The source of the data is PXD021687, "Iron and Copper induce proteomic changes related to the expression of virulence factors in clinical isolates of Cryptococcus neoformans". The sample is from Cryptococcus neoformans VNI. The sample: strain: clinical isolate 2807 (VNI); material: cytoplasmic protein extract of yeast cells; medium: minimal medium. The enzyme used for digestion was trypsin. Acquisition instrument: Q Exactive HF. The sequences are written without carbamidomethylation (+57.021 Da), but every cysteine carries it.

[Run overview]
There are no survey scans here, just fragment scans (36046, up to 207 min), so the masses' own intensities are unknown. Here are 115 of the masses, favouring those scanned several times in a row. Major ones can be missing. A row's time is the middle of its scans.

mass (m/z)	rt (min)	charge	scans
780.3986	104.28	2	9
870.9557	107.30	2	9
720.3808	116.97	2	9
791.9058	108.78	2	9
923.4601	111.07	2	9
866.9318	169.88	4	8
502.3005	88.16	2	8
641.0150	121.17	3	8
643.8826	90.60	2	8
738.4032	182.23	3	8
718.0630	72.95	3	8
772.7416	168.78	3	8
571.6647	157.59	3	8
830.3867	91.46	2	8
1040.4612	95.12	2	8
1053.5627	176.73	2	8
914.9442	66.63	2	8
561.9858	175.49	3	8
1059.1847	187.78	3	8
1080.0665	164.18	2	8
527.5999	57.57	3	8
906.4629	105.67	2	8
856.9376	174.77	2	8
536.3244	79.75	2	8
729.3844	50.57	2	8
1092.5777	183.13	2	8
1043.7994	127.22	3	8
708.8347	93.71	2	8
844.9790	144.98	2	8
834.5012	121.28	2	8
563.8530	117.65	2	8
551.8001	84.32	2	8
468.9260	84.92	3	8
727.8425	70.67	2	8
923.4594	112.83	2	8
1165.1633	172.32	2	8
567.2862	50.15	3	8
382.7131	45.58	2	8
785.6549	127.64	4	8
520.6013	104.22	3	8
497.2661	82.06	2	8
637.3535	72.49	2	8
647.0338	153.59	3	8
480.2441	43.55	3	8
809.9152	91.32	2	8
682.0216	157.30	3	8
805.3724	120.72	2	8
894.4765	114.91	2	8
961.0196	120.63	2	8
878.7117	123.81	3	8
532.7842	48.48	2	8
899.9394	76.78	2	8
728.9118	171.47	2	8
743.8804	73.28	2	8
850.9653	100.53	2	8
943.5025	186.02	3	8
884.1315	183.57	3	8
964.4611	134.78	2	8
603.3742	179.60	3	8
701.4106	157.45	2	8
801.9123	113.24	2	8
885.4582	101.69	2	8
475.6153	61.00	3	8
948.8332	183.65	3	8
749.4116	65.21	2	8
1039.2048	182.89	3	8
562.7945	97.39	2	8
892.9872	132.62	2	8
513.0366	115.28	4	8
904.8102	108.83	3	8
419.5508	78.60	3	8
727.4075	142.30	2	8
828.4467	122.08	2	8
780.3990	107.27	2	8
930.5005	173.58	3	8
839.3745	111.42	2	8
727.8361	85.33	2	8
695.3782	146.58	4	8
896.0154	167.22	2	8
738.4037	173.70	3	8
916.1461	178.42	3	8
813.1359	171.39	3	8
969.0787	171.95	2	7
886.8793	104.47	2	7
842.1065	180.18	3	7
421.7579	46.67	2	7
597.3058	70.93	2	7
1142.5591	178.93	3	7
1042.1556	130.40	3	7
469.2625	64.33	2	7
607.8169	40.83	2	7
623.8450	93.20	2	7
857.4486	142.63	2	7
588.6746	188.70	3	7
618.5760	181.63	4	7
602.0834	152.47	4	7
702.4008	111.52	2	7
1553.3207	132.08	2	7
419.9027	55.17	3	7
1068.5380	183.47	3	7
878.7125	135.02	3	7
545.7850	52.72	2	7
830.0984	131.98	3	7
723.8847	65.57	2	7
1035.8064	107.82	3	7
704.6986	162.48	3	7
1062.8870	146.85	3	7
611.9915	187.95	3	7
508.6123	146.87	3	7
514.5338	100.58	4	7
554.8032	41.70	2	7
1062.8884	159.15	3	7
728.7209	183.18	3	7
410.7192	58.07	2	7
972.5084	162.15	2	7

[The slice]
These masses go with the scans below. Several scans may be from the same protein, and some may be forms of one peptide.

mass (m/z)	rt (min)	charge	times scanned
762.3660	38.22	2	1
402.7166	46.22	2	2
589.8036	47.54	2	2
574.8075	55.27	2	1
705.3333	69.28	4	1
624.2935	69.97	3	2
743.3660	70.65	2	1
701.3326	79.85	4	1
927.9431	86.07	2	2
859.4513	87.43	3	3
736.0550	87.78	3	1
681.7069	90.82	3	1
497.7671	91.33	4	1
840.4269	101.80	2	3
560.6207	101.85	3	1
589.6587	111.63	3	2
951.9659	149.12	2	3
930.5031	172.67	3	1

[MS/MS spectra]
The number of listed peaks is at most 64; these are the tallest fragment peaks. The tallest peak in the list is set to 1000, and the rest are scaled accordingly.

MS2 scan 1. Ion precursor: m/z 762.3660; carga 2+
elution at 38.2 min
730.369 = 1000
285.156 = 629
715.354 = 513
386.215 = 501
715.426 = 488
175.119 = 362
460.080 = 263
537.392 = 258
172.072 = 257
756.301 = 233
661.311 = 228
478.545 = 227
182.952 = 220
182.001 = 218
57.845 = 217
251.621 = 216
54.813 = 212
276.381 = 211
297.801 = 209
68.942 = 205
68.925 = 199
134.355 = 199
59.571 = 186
Peak assignments: none made
Possible sequences: unknown

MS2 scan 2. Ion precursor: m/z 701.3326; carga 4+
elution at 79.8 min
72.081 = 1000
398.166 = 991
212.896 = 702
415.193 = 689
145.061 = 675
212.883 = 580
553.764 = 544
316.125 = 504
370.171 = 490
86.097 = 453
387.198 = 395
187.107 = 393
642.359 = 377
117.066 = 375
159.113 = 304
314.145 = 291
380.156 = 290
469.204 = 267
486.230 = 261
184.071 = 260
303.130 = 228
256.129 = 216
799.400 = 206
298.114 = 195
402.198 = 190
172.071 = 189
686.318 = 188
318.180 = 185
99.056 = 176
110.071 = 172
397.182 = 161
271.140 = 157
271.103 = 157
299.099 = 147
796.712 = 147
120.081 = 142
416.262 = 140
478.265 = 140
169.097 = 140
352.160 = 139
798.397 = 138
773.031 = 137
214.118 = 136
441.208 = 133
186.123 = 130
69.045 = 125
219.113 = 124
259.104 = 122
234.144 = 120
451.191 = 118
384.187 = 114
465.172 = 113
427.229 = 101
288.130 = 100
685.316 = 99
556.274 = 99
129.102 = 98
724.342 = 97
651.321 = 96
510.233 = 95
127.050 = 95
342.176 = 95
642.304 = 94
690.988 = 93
Peak assignments: y4 = 416.26 | y6 = 642.36 | y10++ = 553.76 | y19+++ = 690.99 | y21+++ = 773.03 | y22+++ = 796.71 | b2 = 145.06 | b4 = 316.13 | b5 = 415.19 | b6 = 486.23 | b2-H2O = 127.05 | b3-H2O = 184.07 | b4-H2O = 298.11 | b4-NH3 = 299.10 | b5-H2O = 397.18 | b5-NH3 = 398.17 | b6-NH3 = 469.20 | a2 = 117.07 | a4 = 288.13 | a5 = 387.20 | int. GN = 172.07 | int. NV-CO = 186.12 | int. NV = 214.12 | int. AF = 219.11 | int. SGN = 259.10 | int. GNV = 271.14 | int. VAF = 318.18 | int. GNVA = 342.18 | int. PHDD = 465.17 | V immonium = 72.08 | L/I immonium = 86.10 | H immonium = 110.07 | F immonium = 120.08
Possible sequences:
1. GSGNVAFVAFHNAGHMVPHDDPEGALR 90%
Protein: Carboxypeptidase (CNAG_06640, J9VW70)

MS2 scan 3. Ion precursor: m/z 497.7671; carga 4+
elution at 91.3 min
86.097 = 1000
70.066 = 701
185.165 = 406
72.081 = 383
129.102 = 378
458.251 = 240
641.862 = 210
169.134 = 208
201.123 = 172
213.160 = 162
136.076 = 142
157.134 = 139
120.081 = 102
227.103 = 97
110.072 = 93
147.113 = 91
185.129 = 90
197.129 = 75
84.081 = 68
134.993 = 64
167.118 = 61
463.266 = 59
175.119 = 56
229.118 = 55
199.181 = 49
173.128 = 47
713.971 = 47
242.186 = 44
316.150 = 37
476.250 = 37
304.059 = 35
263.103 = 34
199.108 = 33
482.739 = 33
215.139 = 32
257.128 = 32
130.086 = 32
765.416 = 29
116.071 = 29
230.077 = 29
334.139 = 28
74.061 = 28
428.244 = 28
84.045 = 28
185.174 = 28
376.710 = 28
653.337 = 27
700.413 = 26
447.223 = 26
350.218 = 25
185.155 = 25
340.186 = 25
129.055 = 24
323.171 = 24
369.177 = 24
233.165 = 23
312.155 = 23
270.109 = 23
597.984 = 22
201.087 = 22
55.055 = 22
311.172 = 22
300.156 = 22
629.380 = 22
Peak assignments: none made
Possible sequences: unknown

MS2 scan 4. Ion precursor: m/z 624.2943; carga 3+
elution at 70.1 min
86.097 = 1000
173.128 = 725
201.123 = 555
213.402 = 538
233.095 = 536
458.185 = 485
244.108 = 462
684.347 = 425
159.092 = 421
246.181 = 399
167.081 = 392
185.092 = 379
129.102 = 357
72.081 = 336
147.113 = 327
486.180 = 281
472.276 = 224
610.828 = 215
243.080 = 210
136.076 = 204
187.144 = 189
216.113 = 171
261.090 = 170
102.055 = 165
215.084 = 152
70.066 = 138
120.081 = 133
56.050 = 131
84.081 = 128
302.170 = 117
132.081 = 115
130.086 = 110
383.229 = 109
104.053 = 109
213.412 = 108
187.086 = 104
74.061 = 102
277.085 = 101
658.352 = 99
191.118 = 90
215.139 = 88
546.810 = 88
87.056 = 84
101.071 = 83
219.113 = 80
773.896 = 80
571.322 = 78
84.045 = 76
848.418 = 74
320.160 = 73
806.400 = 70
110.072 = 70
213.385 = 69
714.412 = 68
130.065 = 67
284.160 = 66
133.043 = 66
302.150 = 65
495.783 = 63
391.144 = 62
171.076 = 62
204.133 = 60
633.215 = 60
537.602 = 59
Peak assignments: y1 = 147.11 | y1++ = 74.06 | y2 = 246.18 | y4 = 472.28 | y6 = 714.41 | y8++ = 495.78 | y10++ = 610.83 | y11++ = 684.35 | y13+++ = 537.60 | b2 = 261.09 | y1-H2O = 129.10 | y1-NH3 = 130.09 | b2-H2O = 243.08 | b4-H2O = 486.18 | b5-H2O = 633.22 | a1 = 102.06 | a2 = 233.10 | int. GW-CO = 216.11 | int. GW = 244.11 | int. M(+15.99)E = 277.09 | int. GWM(+15.99) = 391.14 | P immonium = 70.07 | V immonium = 72.08 | E-H2O immonium = 84.05 | K-NH3 immonium = 84.08 | L/I immonium = 86.10 | N immonium = 87.06 | M immonium = 104.05 | Y immonium = 136.08 | W immonium = 159.09
Possible sequences:
1. EMGWM(+15.99)ETYLNKPEVK 99%
Protein: Carboxypeptidase (CNAG_06640, J9VW70)

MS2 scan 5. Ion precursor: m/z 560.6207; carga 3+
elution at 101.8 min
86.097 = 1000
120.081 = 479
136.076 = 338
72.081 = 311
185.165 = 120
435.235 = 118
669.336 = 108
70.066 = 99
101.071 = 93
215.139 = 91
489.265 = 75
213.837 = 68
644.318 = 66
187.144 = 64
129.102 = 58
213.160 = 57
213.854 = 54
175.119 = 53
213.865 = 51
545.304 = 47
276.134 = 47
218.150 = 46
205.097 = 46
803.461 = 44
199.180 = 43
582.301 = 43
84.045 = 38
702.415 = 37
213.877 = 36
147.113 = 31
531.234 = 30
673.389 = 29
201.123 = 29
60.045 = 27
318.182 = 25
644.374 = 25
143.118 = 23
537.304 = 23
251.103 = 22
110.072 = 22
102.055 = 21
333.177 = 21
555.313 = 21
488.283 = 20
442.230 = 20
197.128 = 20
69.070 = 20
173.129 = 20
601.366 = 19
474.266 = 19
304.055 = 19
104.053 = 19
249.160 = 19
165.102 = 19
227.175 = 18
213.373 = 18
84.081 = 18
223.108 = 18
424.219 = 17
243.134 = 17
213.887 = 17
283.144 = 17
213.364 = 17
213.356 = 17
Peak assignments: y1 = 175.12 | y3 = 435.24 | y4 = 582.30 | y5 = 669.34 | b2 = 215.14 | y4-NH3++ = 283.14 | b2-H2O = 197.13 | b5-H2O = 442.23 | b6-H2O = 555.31 | a2 = 187.14 | int. SI-CO = 173.13 | int. SI = 201.12 | int. FQ = 276.13 | S immonium = 60.05 | P immonium = 70.07 | Q-NH3 immonium = 84.05 | L/I immonium = 86.10 | Q immonium = 101.07 | F immonium = 120.08 | Y immonium = 136.08
Possible sequences:
1. ITASSIYFQSFPYR 90%
Protein: Serine hydroxymethyltransferase (CNAG_04601, J9VY95)
Probable co-eluting peptide: RVCDLISYIAGVDAK (3+), giving y1 = 147.11 | y2 = 218.15 | y3 = 333.18 | y5 = 489.27 | b4 = 531.23 | b5 = 644.32 | y7 = 673.39

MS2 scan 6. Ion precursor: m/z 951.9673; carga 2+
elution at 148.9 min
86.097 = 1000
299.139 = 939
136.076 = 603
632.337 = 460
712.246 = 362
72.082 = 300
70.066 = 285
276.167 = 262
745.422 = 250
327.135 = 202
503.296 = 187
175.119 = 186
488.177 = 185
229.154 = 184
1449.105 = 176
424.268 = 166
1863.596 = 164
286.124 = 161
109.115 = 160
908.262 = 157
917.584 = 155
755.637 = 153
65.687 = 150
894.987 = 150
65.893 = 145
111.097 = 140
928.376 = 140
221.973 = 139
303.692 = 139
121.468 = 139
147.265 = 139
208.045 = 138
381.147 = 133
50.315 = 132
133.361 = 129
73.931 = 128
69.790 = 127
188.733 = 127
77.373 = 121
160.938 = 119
Peak assignments: y1 = 175.12 | y2 = 276.17 | y4 = 503.30 | y5 = 632.34 | y6 = 745.42 | b2 = 327.14 | a2 = 299.14 | V immonium = 72.08 | L/I immonium = 86.10 | Y immonium = 136.08
Possible sequences:
1. YYGGNEFIDVIENLTR 90%
Protein: Serine hydroxymethyltransferase (CNAG_04601, J9VY95)

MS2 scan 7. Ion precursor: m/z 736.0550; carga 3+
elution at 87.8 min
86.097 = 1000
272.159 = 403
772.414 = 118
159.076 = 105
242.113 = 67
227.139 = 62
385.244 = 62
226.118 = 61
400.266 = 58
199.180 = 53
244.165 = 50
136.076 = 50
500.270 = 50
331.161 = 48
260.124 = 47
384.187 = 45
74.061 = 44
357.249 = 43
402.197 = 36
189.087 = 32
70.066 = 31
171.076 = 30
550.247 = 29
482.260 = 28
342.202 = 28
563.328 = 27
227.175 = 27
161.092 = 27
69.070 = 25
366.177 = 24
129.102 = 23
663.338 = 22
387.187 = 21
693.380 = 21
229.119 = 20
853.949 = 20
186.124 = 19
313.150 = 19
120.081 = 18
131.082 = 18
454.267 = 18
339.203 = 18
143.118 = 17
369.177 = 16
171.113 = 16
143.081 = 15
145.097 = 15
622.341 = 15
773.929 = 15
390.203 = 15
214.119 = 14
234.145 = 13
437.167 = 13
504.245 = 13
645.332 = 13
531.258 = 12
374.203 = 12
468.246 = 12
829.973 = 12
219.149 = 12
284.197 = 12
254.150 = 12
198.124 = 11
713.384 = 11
Peak assignments: y3 = 400.27 | y4 = 563.33 | y13++ = 772.41 | y14++ = 853.95 | b2 = 159.08 | b3 = 272.16 | b4 = 385.24 | b5 = 500.27 | b6 = 663.34 | b3-H2O = 254.15 | b5-H2O = 482.26 | b6-H2O = 645.33 | a1 = 74.06 | a2 = 131.08 | a3 = 244.17 | a4 = 357.25 | int. GI-CO = 143.12 | int. GI = 171.11 | int. PQ-CO = 198.12 | int. II-CO = 199.18 | int. PQ = 226.12 | int. II = 227.18 | int. ID = 229.12 | int. GII = 284.20 | int. PQL = 339.20 | int. IID = 342.20 | int. PQLE = 468.25 | P immonium = 70.07 | L/I immonium = 86.10 | Y immonium = 136.08
Possible sequences:
1. TGIIDYPQLETNANLYKPR 90%
Protein: Serine hydroxymethyltransferase (CNAG_04601, J9VY95)
Probable co-eluting peptide: STAAAFLEGKPNITLASSTISK (3+), giving b2 = 189.09 | y2 = 234.15 | b3 = 260.12 | b4 = 331.16 | b5 = 402.20 | y6 = 622.34 | y7 = 693.38

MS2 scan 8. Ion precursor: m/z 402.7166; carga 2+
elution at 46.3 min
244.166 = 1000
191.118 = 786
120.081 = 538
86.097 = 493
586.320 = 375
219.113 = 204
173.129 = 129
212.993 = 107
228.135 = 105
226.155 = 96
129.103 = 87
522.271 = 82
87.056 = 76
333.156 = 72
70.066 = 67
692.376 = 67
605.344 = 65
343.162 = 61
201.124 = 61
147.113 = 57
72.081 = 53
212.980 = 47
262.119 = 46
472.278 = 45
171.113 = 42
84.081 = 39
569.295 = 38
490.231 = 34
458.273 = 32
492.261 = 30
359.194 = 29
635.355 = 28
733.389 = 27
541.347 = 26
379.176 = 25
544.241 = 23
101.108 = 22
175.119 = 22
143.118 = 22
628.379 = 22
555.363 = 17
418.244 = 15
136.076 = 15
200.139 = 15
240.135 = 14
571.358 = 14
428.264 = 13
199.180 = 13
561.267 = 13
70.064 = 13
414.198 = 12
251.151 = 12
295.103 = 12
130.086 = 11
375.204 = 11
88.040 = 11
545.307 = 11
Peak assignments: y1 = 147.11 | y2 = 244.17 | y3 = 359.19 | y4 = 472.28 | y5 = 586.32 | y6 = 733.39 | b2 = 219.11 | b3 = 333.16 | b5 = 561.27 | y1-H2O = 129.10 | y1-NH3 = 130.09 | y2-H2O = 226.16 | y5-NH3 = 569.30 | b5-NH3 = 544.24 | a2 = 191.12 | int. NL-CO = 200.14 | int. NL = 228.14 | int. FN = 262.12 | int. NLD = 343.16 | int. FNL = 375.20 | int. FNLD = 490.23 | P immonium = 70.07 | K-NH3 immonium = 84.08 | L/I immonium = 86.10 | N immonium = 87.06 | D immonium = 88.04 | K immonium = 101.11 | F immonium = 120.08
Possible sequences:
1. AFNLDPK 99%
Protein: Serine hydroxymethyltransferase (CNAG_04601, J9VY95)

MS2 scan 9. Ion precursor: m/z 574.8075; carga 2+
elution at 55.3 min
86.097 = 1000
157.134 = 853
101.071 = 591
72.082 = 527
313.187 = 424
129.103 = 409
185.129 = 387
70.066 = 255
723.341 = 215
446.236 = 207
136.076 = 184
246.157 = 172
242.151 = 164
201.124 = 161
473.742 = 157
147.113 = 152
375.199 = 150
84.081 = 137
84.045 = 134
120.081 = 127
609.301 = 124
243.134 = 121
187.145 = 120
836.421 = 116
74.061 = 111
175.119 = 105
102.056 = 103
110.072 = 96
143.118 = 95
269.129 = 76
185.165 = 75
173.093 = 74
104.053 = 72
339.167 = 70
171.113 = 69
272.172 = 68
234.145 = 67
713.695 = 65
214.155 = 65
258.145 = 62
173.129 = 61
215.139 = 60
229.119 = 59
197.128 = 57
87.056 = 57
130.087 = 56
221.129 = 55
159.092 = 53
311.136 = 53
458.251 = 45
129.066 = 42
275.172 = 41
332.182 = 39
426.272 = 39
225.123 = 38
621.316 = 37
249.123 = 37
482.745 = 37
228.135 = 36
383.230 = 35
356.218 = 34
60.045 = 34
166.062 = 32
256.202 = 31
Peak assignments: y1 = 175.12 | y2 = 246.16 | y3 = 375.20 | y4 = 446.24 | y5 = 609.30 | y6 = 723.34 | y7 = 836.42 | y8++ = 482.75 | b2 = 185.13 | b3 = 313.19 | b4 = 426.27 | y8-H2O++ = 473.74 | a2 = 157.13 | int. IQ-CO = 214.16 | int. LN = 228.14 | int. IQ = 242.15 | E-H2O immonium = 84.05 | L/I immonium = 86.10 | N immonium = 87.06 | Q immonium = 101.07 | E immonium = 102.06 | Y immonium = 136.08
Possible sequences:
1. AIQLNYAEAR 99%
Protein: 26S proteasome regulatory subunit RPN3 (CNAG_00062, J9VKH7)

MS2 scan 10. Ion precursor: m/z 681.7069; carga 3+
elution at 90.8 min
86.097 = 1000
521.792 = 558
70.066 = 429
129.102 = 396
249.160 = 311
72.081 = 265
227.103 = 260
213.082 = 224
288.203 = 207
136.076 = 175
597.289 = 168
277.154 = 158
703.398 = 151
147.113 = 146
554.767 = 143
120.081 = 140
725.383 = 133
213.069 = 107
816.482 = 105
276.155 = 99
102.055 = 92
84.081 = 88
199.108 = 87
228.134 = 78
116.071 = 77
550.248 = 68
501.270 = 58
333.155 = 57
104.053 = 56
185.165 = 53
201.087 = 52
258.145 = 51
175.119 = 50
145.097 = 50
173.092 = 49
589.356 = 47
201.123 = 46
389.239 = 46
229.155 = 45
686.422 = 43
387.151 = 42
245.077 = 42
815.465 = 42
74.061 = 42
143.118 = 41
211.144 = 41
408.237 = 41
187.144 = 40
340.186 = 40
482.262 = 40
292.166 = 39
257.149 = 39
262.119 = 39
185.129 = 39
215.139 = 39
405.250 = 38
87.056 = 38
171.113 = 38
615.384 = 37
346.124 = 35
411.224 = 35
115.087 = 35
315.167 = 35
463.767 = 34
Peak assignments: y1 = 147.11 | y1++ = 74.06 | y2 = 276.16 | y3 = 389.24 | y5 = 589.36 | y6 = 703.40 | y7 = 816.48 | y9++ = 521.79 | b2 = 277.15 | b3 = 405.25 | b5 = 615.38 | b6 = 686.42 | b7 = 815.47 | b7++ = 408.24 | b9++ = 501.27 | y1-H2O = 129.10 | y2-H2O = 258.15 | a2 = 249.16 | int. AE-CO = 173.09 | int. LA = 185.13 | int. PE-CO = 199.11 | int. AE = 201.09 | int. SL = 201.12 | int. PL = 211.14 | int. PE = 227.10 | int. IN = 228.13 | int. YK = 292.17 | int. INS = 315.17 | int. PEI = 340.19 | int. AEAD = 387.15 | int. PLAE = 411.22 | int. PLAEA = 482.26 | int. PLAEAD = 597.29 | P immonium = 70.07 | K-NH3 immonium = 84.08 | L/I immonium = 86.10 | N immonium = 87.06 | E immonium = 102.06 | Y immonium = 136.08
Possible sequences:
1. LYKPLAEADPEINSLIEK 99%
Protein: Serine hydroxymethyltransferase (CNAG_04601, J9VY95)

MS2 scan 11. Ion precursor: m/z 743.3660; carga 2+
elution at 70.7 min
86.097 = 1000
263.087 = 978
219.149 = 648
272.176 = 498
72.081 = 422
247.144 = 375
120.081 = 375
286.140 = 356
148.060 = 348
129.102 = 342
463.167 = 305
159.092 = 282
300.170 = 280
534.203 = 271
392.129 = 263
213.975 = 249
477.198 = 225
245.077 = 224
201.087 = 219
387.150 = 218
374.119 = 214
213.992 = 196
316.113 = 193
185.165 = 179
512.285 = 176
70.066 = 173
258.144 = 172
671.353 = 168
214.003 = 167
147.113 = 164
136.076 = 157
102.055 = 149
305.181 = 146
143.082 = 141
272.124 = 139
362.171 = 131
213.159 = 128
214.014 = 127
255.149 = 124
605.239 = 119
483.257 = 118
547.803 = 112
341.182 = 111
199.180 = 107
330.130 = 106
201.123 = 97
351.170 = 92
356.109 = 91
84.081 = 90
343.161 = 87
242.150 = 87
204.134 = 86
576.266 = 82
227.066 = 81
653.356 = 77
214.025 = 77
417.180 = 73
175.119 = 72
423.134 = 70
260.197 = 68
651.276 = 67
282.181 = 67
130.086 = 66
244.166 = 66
Peak assignments: y1 = 148.06 | y2 = 263.09 | y3 = 392.13 | y4 = 463.17 | y5 = 534.20 | y6 = 605.24 | b2 = 300.17 | b5 = 671.35 | b9++ = 512.29 | b10++ = 547.80 | y2-H2O = 245.08 | y3-H2O = 374.12 | a2 = 272.18 | int. AA = 143.08 | int. AE = 201.09 | int. AAE = 272.12 | int. PLA = 282.18 | int. AED = 316.11 | int. AAAE = 343.16 | int. AAED = 387.15 | P immonium = 70.07 | K-NH3 immonium = 84.08 | L/I immonium = 86.10 | E immonium = 102.06 | W immonium = 159.09
Possible sequences:
1. WLKNEPLAAAEDE 99%
Protein: Carboxypeptidase (CNAG_06640, J9VW70)

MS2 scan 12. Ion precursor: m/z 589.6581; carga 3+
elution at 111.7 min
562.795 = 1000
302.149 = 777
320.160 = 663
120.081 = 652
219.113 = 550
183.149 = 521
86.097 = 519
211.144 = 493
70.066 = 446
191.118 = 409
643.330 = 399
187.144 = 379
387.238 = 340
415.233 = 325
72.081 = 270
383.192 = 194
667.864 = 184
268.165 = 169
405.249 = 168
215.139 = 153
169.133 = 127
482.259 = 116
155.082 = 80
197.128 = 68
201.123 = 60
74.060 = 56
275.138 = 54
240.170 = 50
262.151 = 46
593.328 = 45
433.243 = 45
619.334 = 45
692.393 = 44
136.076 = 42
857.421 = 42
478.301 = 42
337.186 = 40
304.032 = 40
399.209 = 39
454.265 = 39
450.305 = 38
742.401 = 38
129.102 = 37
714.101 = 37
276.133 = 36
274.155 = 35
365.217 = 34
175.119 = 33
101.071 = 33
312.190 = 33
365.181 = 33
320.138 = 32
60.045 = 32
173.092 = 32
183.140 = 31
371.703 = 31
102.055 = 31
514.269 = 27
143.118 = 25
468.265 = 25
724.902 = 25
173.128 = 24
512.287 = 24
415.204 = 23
Peak assignments: none made
Possible sequences: unidentified

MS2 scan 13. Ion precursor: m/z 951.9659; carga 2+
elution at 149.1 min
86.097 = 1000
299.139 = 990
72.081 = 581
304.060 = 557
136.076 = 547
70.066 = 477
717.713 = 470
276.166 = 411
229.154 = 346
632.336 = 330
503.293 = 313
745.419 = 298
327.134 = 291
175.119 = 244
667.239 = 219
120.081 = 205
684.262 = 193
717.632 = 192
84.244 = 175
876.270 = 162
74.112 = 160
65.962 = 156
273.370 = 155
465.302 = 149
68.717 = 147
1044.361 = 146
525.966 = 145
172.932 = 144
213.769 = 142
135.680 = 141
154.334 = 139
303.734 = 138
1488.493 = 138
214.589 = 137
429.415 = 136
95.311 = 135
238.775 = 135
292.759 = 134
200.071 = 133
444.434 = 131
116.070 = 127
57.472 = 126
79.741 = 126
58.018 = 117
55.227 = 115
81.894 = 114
The same precursor as scan 6 and at about the same time. Shared peaks include scan 6's b2, y1, y2, y4, y5 and y6.
Peak assignments: y1 = 175.12 | y2 = 276.17 | y4 = 503.29 | y5 = 632.34 | y6 = 745.42 | b2 = 327.13 | b6 = 684.26 | b6-NH3 = 667.24 | a2 = 299.14 | V immonium = 72.08 | L/I immonium = 86.10 | F immonium = 120.08 | Y immonium = 136.08
Possible sequences:
1. YYGGNEFIDVIENLTR 90%
Protein: Serine hydroxymethyltransferase (CNAG_04601, J9VY95)

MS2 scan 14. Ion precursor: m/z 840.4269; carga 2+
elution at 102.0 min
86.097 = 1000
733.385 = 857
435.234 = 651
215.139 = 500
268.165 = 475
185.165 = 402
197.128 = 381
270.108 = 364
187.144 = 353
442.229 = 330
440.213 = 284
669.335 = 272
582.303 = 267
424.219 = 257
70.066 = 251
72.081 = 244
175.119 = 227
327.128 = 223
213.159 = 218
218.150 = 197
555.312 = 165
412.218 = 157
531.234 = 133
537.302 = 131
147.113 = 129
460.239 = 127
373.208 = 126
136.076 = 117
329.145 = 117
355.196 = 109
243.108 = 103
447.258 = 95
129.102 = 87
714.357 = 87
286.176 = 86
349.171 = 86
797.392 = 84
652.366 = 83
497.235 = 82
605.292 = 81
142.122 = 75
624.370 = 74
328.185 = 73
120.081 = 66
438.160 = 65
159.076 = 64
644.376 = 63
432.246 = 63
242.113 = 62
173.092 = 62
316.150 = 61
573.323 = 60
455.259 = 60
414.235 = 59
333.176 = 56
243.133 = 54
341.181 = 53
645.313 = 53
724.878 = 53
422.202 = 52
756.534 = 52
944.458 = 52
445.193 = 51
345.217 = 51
The same neutral mass as scan 5, in a different charge state and at about the same time. Shared peaks include scan 5's b2, y1, y3, y4 and y5.
Peak assignments: y1 = 175.12 | y3 = 435.23 | y4 = 582.30 | y5 = 669.34 | y6 = 797.39 | y7 = 944.46 | b2 = 215.14 | b3 = 286.18 | b4 = 373.21 | b5 = 460.24 | b6 = 573.32 | y10-H2O++ = 645.31 | b2-H2O = 197.13 | b3-H2O = 268.17 | b4-H2O = 355.20 | b5-H2O = 442.23 | b6-H2O = 555.31 | a2 = 187.14 | a5 = 432.25 | int. AS = 159.08 | int. TA = 173.09 | int. IYF = 424.22 | P immonium = 70.07 | L/I immonium = 86.10 | F immonium = 120.08 | Y immonium = 136.08
Possible sequences:
1. ITASSIYFQSFPYR 99%
Protein: Serine hydroxymethyltransferase (CNAG_04601, J9VY95)

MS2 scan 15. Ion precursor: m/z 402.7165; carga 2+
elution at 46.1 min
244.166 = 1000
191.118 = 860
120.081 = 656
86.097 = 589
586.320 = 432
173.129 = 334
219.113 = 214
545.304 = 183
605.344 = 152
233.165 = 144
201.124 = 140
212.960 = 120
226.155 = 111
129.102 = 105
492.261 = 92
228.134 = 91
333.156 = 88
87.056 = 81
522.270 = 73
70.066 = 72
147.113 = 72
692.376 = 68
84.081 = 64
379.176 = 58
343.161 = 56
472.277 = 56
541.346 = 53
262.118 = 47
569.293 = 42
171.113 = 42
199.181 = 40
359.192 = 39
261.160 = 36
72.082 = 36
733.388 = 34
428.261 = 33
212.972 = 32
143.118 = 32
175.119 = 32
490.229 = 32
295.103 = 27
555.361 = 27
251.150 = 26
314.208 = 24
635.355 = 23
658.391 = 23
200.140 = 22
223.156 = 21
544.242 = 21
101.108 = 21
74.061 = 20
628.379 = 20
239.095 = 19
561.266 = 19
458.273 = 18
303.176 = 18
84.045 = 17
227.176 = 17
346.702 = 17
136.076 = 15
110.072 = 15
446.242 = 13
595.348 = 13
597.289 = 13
Same precursor as scan 8 and at about the same time. Shared peaks include scan 8's b3, b5, y1, y2, y3, y4, y5 and y6.
Peak assignments: y1 = 147.11 | y2 = 244.17 | y3 = 359.19 | y4 = 472.28 | y5 = 586.32 | y6 = 733.39 | b2 = 219.11 | b3 = 333.16 | b4 = 446.24 | b5 = 561.27 | y1-H2O = 129.10 | y2-H2O = 226.16 | y5-NH3 = 569.29 | b5-NH3 = 544.24 | a2 = 191.12 | int. NL-CO = 200.14 | int. NL = 228.13 | int. FN = 262.12 | int. NLD = 343.16 | int. FNLD = 490.23 | P immonium = 70.07 | K-NH3 immonium = 84.08 | L/I immonium = 86.10 | N immonium = 87.06 | K immonium = 101.11 | F immonium = 120.08
Possible sequences:
1. AFNLDPK 99%
Protein: Serine hydroxymethyltransferase (CNAG_04601, J9VY95)

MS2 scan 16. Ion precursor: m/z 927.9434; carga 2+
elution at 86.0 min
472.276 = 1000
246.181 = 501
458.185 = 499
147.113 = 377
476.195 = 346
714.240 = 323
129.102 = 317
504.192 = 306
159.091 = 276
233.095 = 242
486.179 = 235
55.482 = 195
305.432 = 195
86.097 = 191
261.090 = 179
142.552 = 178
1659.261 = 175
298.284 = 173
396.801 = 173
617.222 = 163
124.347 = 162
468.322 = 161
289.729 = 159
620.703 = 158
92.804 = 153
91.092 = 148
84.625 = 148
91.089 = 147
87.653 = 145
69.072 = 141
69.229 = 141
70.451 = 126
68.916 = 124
Relative to scan 4, the neutral mass is about 15.99 Da lighter. Shared peaks include that scan's b2, y1, y2 and y4.
Peak assignments: y1 = 147.11 | y2 = 246.18 | y4 = 472.28 | b2 = 261.09 | b4 = 504.19 | y1-H2O = 129.10 | b4-H2O = 486.18 | b5-H2O = 617.22 | a2 = 233.10 | a4 = 476.20 | L/I immonium = 86.10 | W immonium = 159.09
Possible sequences:
1. EMGWMETYLNKPEVK 90%
Protein: Carboxypeptidase (CNAG_06640, J9VW70)

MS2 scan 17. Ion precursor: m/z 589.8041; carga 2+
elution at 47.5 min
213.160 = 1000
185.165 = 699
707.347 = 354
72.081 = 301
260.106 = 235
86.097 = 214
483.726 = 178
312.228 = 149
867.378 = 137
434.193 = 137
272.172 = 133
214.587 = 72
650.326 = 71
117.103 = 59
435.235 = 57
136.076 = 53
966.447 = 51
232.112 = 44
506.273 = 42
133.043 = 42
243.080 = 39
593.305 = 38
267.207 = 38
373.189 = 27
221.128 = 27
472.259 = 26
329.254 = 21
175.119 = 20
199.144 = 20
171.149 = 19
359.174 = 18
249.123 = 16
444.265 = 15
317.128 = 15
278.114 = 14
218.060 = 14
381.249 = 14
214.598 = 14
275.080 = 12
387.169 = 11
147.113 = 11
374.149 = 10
Peak assignments: y1 = 175.12 | y2 = 272.17 | y3 = 435.24 | y4 = 506.27 | y5 = 593.31 | y6 = 650.33 | y7 = 707.35 | y8 = 867.38 | y8++ = 434.19 | y9 = 966.45 | y9++ = 483.73 | b2 = 213.16 | b3 = 312.23 | b4 = 472.26 | a2 = 185.17 | a4 = 444.27 | int. VV-CO = 171.15 | int. VV = 199.14 | int. CG = 218.06 | int. VC-CO = 232.11 | int. VC = 260.11 | int. CGG = 275.08 | int. VCG = 317.13 | int. VVC = 359.17 | int. VCGG = 374.15 | V immonium = 72.08 | L/I immonium = 86.10 | C(cam) immonium = 133.04 | Y immonium = 136.08
Possible sequences:
1. LVVCGGSAYPR 99%
Protein: Serine hydroxymethyltransferase (CNAG_04601, J9VY95)

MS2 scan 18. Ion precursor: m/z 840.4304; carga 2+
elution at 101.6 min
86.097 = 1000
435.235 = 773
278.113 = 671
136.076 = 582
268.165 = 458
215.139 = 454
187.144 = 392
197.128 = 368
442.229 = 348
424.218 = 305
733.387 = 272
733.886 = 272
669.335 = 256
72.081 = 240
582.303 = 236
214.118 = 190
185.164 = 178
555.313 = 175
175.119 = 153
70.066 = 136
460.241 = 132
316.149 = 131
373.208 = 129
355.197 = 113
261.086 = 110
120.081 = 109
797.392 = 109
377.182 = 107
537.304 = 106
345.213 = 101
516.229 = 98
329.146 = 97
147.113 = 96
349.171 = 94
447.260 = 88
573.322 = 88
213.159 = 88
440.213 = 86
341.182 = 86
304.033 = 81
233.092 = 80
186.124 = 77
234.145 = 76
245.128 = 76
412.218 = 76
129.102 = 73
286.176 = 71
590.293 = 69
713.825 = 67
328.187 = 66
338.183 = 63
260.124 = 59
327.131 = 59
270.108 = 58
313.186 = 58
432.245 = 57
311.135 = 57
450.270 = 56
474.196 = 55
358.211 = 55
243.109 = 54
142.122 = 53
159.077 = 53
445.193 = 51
The same neutral mass as scan 5, at another charge and at about the same time. Recurring here: that scan's b2, y1, y3, y4 and y5.
Peak assignments: y1 = 175.12 | y2 = 338.18 | y3 = 435.24 | y4 = 582.30 | y5 = 669.34 | y6 = 797.39 | b2 = 215.14 | b3 = 286.18 | b4 = 373.21 | b5 = 460.24 | b6 = 573.32 | b2-H2O = 197.13 | b3-H2O = 268.17 | b4-H2O = 355.20 | b5-H2O = 442.23 | b6-H2O = 555.31 | a2 = 187.14 | a4 = 345.21 | a5 = 432.25 | int. AS = 159.08 | int. FP = 245.13 | int. TAS = 260.12 | P immonium = 70.07 | L/I immonium = 86.10 | F immonium = 120.08 | Y immonium = 136.08
Possible sequences:
1. ITASSIYFQSFPYR 90%
Protein: Serine hydroxymethyltransferase (CNAG_04601, J9VY95)

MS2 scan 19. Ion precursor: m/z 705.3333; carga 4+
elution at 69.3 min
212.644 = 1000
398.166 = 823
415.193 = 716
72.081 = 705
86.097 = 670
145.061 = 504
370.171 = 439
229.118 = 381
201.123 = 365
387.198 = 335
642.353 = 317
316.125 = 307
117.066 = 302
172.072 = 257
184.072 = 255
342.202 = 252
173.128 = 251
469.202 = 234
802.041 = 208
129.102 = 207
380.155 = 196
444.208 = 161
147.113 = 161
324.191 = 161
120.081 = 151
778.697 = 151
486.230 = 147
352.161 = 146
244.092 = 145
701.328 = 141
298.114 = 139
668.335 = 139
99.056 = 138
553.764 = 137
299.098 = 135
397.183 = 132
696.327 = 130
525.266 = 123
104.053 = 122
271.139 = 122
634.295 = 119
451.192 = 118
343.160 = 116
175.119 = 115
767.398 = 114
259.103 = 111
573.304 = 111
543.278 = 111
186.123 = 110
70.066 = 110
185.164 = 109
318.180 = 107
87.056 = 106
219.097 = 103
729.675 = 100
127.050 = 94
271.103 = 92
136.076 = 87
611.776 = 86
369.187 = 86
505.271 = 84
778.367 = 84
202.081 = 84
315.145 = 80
Compared with scan 2, this peptide measures about 16.00 Da heavier. Shared peaks include that scan's b2, b4, b5, b6, y6 and y10++. Moved by the same mass, divided by the ion's charge: that scan's y19+++ to 696.33, y21+++ to 778.37, y22+++ to 802.04.
Peak assignments: y1 = 175.12 | y6 = 642.35 | y10++ = 553.76 | y19+++ = 696.33 | y21+++ = 778.37 | y22+++ = 802.04 | b2 = 145.06 | b3 = 202.08 | b4 = 316.13 | b5 = 415.19 | b6 = 486.23 | b2-H2O = 127.05 | b3-H2O = 184.07 | b4-H2O = 298.11 | b4-NH3 = 299.10 | b5-H2O = 397.18 | b5-NH3 = 398.17 | b6-NH3 = 469.20 | a2 = 117.07 | a5 = 387.20 | int. GN = 172.07 | int. SGN = 259.10 | int. GNV = 271.14 | int. VAF = 318.18 | P immonium = 70.07 | V immonium = 72.08 | L/I immonium = 86.10 | N immonium = 87.06 | M immonium = 104.05 | F immonium = 120.08 | y21+++ isotope = 778.70
Possible sequences:
1. GSGNVAFVAFHNAGHM(+15.99)VPHDDPEGALR 90%
Protein: Carboxypeptidase (CNAG_06640, J9VW70)

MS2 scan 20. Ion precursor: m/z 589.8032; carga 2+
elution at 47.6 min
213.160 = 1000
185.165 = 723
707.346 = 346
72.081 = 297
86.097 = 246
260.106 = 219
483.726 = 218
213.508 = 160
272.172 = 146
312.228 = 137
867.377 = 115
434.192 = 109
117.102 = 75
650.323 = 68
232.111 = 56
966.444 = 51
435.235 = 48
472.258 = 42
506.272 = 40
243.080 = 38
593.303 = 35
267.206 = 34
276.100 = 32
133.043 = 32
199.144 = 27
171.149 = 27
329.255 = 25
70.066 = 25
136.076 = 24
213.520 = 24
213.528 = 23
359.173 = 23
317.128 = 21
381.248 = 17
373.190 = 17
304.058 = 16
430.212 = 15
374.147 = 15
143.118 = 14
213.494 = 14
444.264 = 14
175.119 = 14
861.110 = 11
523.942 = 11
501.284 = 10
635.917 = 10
The same precursor as scan 17 and at about the same time. Shared peaks include scan 17's y4, y5, y6, y7, y8, y8++, y9 and y9++.
Peak assignments: y1 = 175.12 | y2 = 272.17 | y3 = 435.24 | y4 = 506.27 | y5 = 593.30 | y6 = 650.32 | y7 = 707.35 | y8 = 867.38 | y8++ = 434.19 | y9 = 966.44 | y9++ = 483.73 | b2 = 213.16 | b3 = 312.23 | b4 = 472.26 | a2 = 185.17 | a4 = 444.26 | int. VV-CO = 171.15 | int. VV = 199.14 | int. VC-CO = 232.11 | int. VC = 260.11 | int. VCG = 317.13 | int. VVC = 359.17 | int. VCGG = 374.15 | P immonium = 70.07 | V immonium = 72.08 | L/I immonium = 86.10 | C(cam) immonium = 133.04 | Y immonium = 136.08
Possible sequences:
1. LVVCGGSAYPR 99%
Protein: Serine hydroxymethyltransferase (CNAG_04601, J9VY95)

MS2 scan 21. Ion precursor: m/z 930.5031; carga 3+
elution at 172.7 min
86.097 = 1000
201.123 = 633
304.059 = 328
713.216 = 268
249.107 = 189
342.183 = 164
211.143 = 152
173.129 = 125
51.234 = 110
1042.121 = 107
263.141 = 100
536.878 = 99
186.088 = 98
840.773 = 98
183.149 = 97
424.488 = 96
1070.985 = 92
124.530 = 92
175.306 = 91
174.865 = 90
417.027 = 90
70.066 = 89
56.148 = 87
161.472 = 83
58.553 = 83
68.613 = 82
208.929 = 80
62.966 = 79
Peak assignments: none made
Possible sequences: not identified

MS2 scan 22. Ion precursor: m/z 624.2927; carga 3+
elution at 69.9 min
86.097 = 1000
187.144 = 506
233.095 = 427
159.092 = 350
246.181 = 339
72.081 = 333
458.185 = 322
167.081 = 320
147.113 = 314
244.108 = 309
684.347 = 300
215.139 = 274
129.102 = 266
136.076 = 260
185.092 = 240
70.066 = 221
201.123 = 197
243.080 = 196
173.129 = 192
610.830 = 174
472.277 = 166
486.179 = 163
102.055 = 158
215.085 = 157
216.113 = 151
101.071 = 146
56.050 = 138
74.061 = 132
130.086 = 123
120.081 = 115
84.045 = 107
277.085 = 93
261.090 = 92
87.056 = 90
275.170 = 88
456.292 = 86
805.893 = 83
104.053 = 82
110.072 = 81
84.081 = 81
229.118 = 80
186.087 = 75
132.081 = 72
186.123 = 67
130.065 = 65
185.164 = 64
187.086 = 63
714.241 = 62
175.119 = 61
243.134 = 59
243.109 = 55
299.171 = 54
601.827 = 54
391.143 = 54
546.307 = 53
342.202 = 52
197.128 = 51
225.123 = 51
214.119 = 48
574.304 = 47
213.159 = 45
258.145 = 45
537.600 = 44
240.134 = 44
Same precursor as scan 4 and at about the same time. Shared peaks include scan 4's b2, y1, y1++, y2, y4, y10++, y11++ and y13+++.
Peak assignments: y1 = 147.11 | y1++ = 74.06 | y2 = 246.18 | y4 = 472.28 | y9++ = 546.31 | y10++ = 610.83 | y11++ = 684.35 | y13++ = 805.89 | y13+++ = 537.60 | b2 = 261.09 | y1-H2O = 129.10 | y1-NH3 = 130.09 | y10-H2O++ = 601.83 | b2-H2O = 243.08 | b4-H2O = 486.18 | a1 = 102.06 | a2 = 233.10 | int. EV-CO = 201.12 | int. GW-CO = 216.11 | int. EV = 229.12 | int. GW = 244.11 | int. M(+15.99)E = 277.09 | int. GWM(+15.99) = 391.14 | P immonium = 70.07 | V immonium = 72.08 | E-H2O immonium = 84.05 | K-NH3 immonium = 84.08 | L/I immonium = 86.10 | N immonium = 87.06 | M immonium = 104.05 | Y immonium = 136.08 | W immonium = 159.09
Possible sequences:
1. EMGWM(+15.99)ETYLNKPEVK 99%
Protein: Carboxypeptidase (CNAG_06640, J9VW70)

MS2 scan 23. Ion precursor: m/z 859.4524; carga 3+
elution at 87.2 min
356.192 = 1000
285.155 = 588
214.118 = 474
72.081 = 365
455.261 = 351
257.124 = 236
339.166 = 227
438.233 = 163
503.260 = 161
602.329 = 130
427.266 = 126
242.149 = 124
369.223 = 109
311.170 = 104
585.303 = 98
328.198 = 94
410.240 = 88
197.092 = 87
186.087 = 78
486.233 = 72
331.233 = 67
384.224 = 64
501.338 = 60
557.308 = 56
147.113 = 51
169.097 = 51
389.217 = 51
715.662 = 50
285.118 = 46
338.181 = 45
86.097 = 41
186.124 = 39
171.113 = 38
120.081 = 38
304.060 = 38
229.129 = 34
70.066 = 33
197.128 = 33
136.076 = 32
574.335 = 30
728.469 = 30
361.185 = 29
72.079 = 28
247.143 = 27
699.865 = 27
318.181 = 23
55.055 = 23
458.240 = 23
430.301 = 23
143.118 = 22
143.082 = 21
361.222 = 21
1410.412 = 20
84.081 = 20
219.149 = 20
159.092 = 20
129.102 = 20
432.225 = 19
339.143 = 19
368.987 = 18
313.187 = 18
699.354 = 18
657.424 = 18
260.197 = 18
Peak assignments: y1 = 147.11 | y2 = 260.20 | y3 = 331.23 | y4 = 430.30 | y5 = 501.34 | y7 = 657.42 | y8 = 728.47 | b2 = 214.12 | b3 = 285.16 | b4 = 356.19 | b5 = 455.26 | b6 = 602.33 | y1-H2O = 129.10 | b2-NH3 = 197.09 | b4-H2O = 338.18 | b4-NH3 = 339.17 | b5-NH3 = 438.23 | b6-NH3 = 585.30 | a2 = 186.12 | a4 = 328.20 | a5 = 427.27 | a6 = 574.34 | int. AA = 143.08 | int. AV-CO = 143.12 | int. PA = 169.10 | int. AV = 171.11 | int. NA = 186.09 | int. VF-CO = 219.15 | int. AAV = 242.15 | int. VF = 247.14 | int. NAA = 257.12 | int. AVF = 318.18 | int. AAVF = 389.22 | P immonium = 70.07 | V immonium = 72.08 | K-NH3 immonium = 84.08 | L/I immonium = 86.10 | F immonium = 120.08
Possible sequences:
1. VNAAVFPACQGGPHNNTIAGVAVALK 90%
Protein: Serine hydroxymethyltransferase (CNAG_04601, J9VY95)

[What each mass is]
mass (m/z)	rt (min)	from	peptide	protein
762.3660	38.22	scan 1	unknown	-
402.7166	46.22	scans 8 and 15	AFNLDPK	Serine hydroxymethyltransferase (J9VY95)
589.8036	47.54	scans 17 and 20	LVVCGGSAYPR	Serine hydroxymethyltransferase (J9VY95)
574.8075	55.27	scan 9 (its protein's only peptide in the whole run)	AIQLNYAEAR	26S proteasome regulatory subunit RPN3 (J9VKH7) (rests on one peptide)
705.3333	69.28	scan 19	GSGNVAFVAFHNAGHM(+15.99)VPHDDPEGALR	Carboxypeptidase (J9VW70)
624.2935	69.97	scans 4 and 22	EMGWM(+15.99)ETYLNKPEVK	Carboxypeptidase (J9VW70)
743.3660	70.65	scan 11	WLKNEPLAAAEDE	Carboxypeptidase (J9VW70)
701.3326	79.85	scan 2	GSGNVAFVAFHNAGHMVPHDDPEGALR	Carboxypeptidase (J9VW70)
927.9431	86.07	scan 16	EMGWMETYLNKPEVK	Carboxypeptidase (J9VW70)
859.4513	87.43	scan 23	VNAAVFPACQGGPHNNTIAGVAVALK	Serine hydroxymethyltransferase (J9VY95)
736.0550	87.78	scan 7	TGIIDYPQLETNANLYKPR	Serine hydroxymethyltransferase (J9VY95)
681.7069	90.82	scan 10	LYKPLAEADPEINSLIEK	Serine hydroxymethyltransferase (J9VY95)
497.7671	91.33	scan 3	unknown	-
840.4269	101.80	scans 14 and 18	ITASSIYFQSFPYR	Serine hydroxymethyltransferase (J9VY95)
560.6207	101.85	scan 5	ITASSIYFQSFPYR	Serine hydroxymethyltransferase (J9VY95)
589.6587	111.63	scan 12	unknown	-
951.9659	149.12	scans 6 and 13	YYGGNEFIDVIENLTR	Serine hydroxymethyltransferase (J9VY95)
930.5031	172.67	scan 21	unknown	-

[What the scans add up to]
- Scans 2, 4, 11, 16, 19 and 22: 3 peptides of Carboxypeptidase (CNAG_06640, J9VW70). These scans cover residues 377-391, 496-522 and 527-539 of its 539 residues.
- Scans 5, 6, 7, 8, 10, 13, 14, 15, 17, 18, 20 and 23: 7 peptides of Serine hydroxymethyltransferase (CNAG_04601, J9VY95). These scans cover residues 37-54, 97-112, 118-124, 175-188, 193-222 and 296-321 of its 499 residues.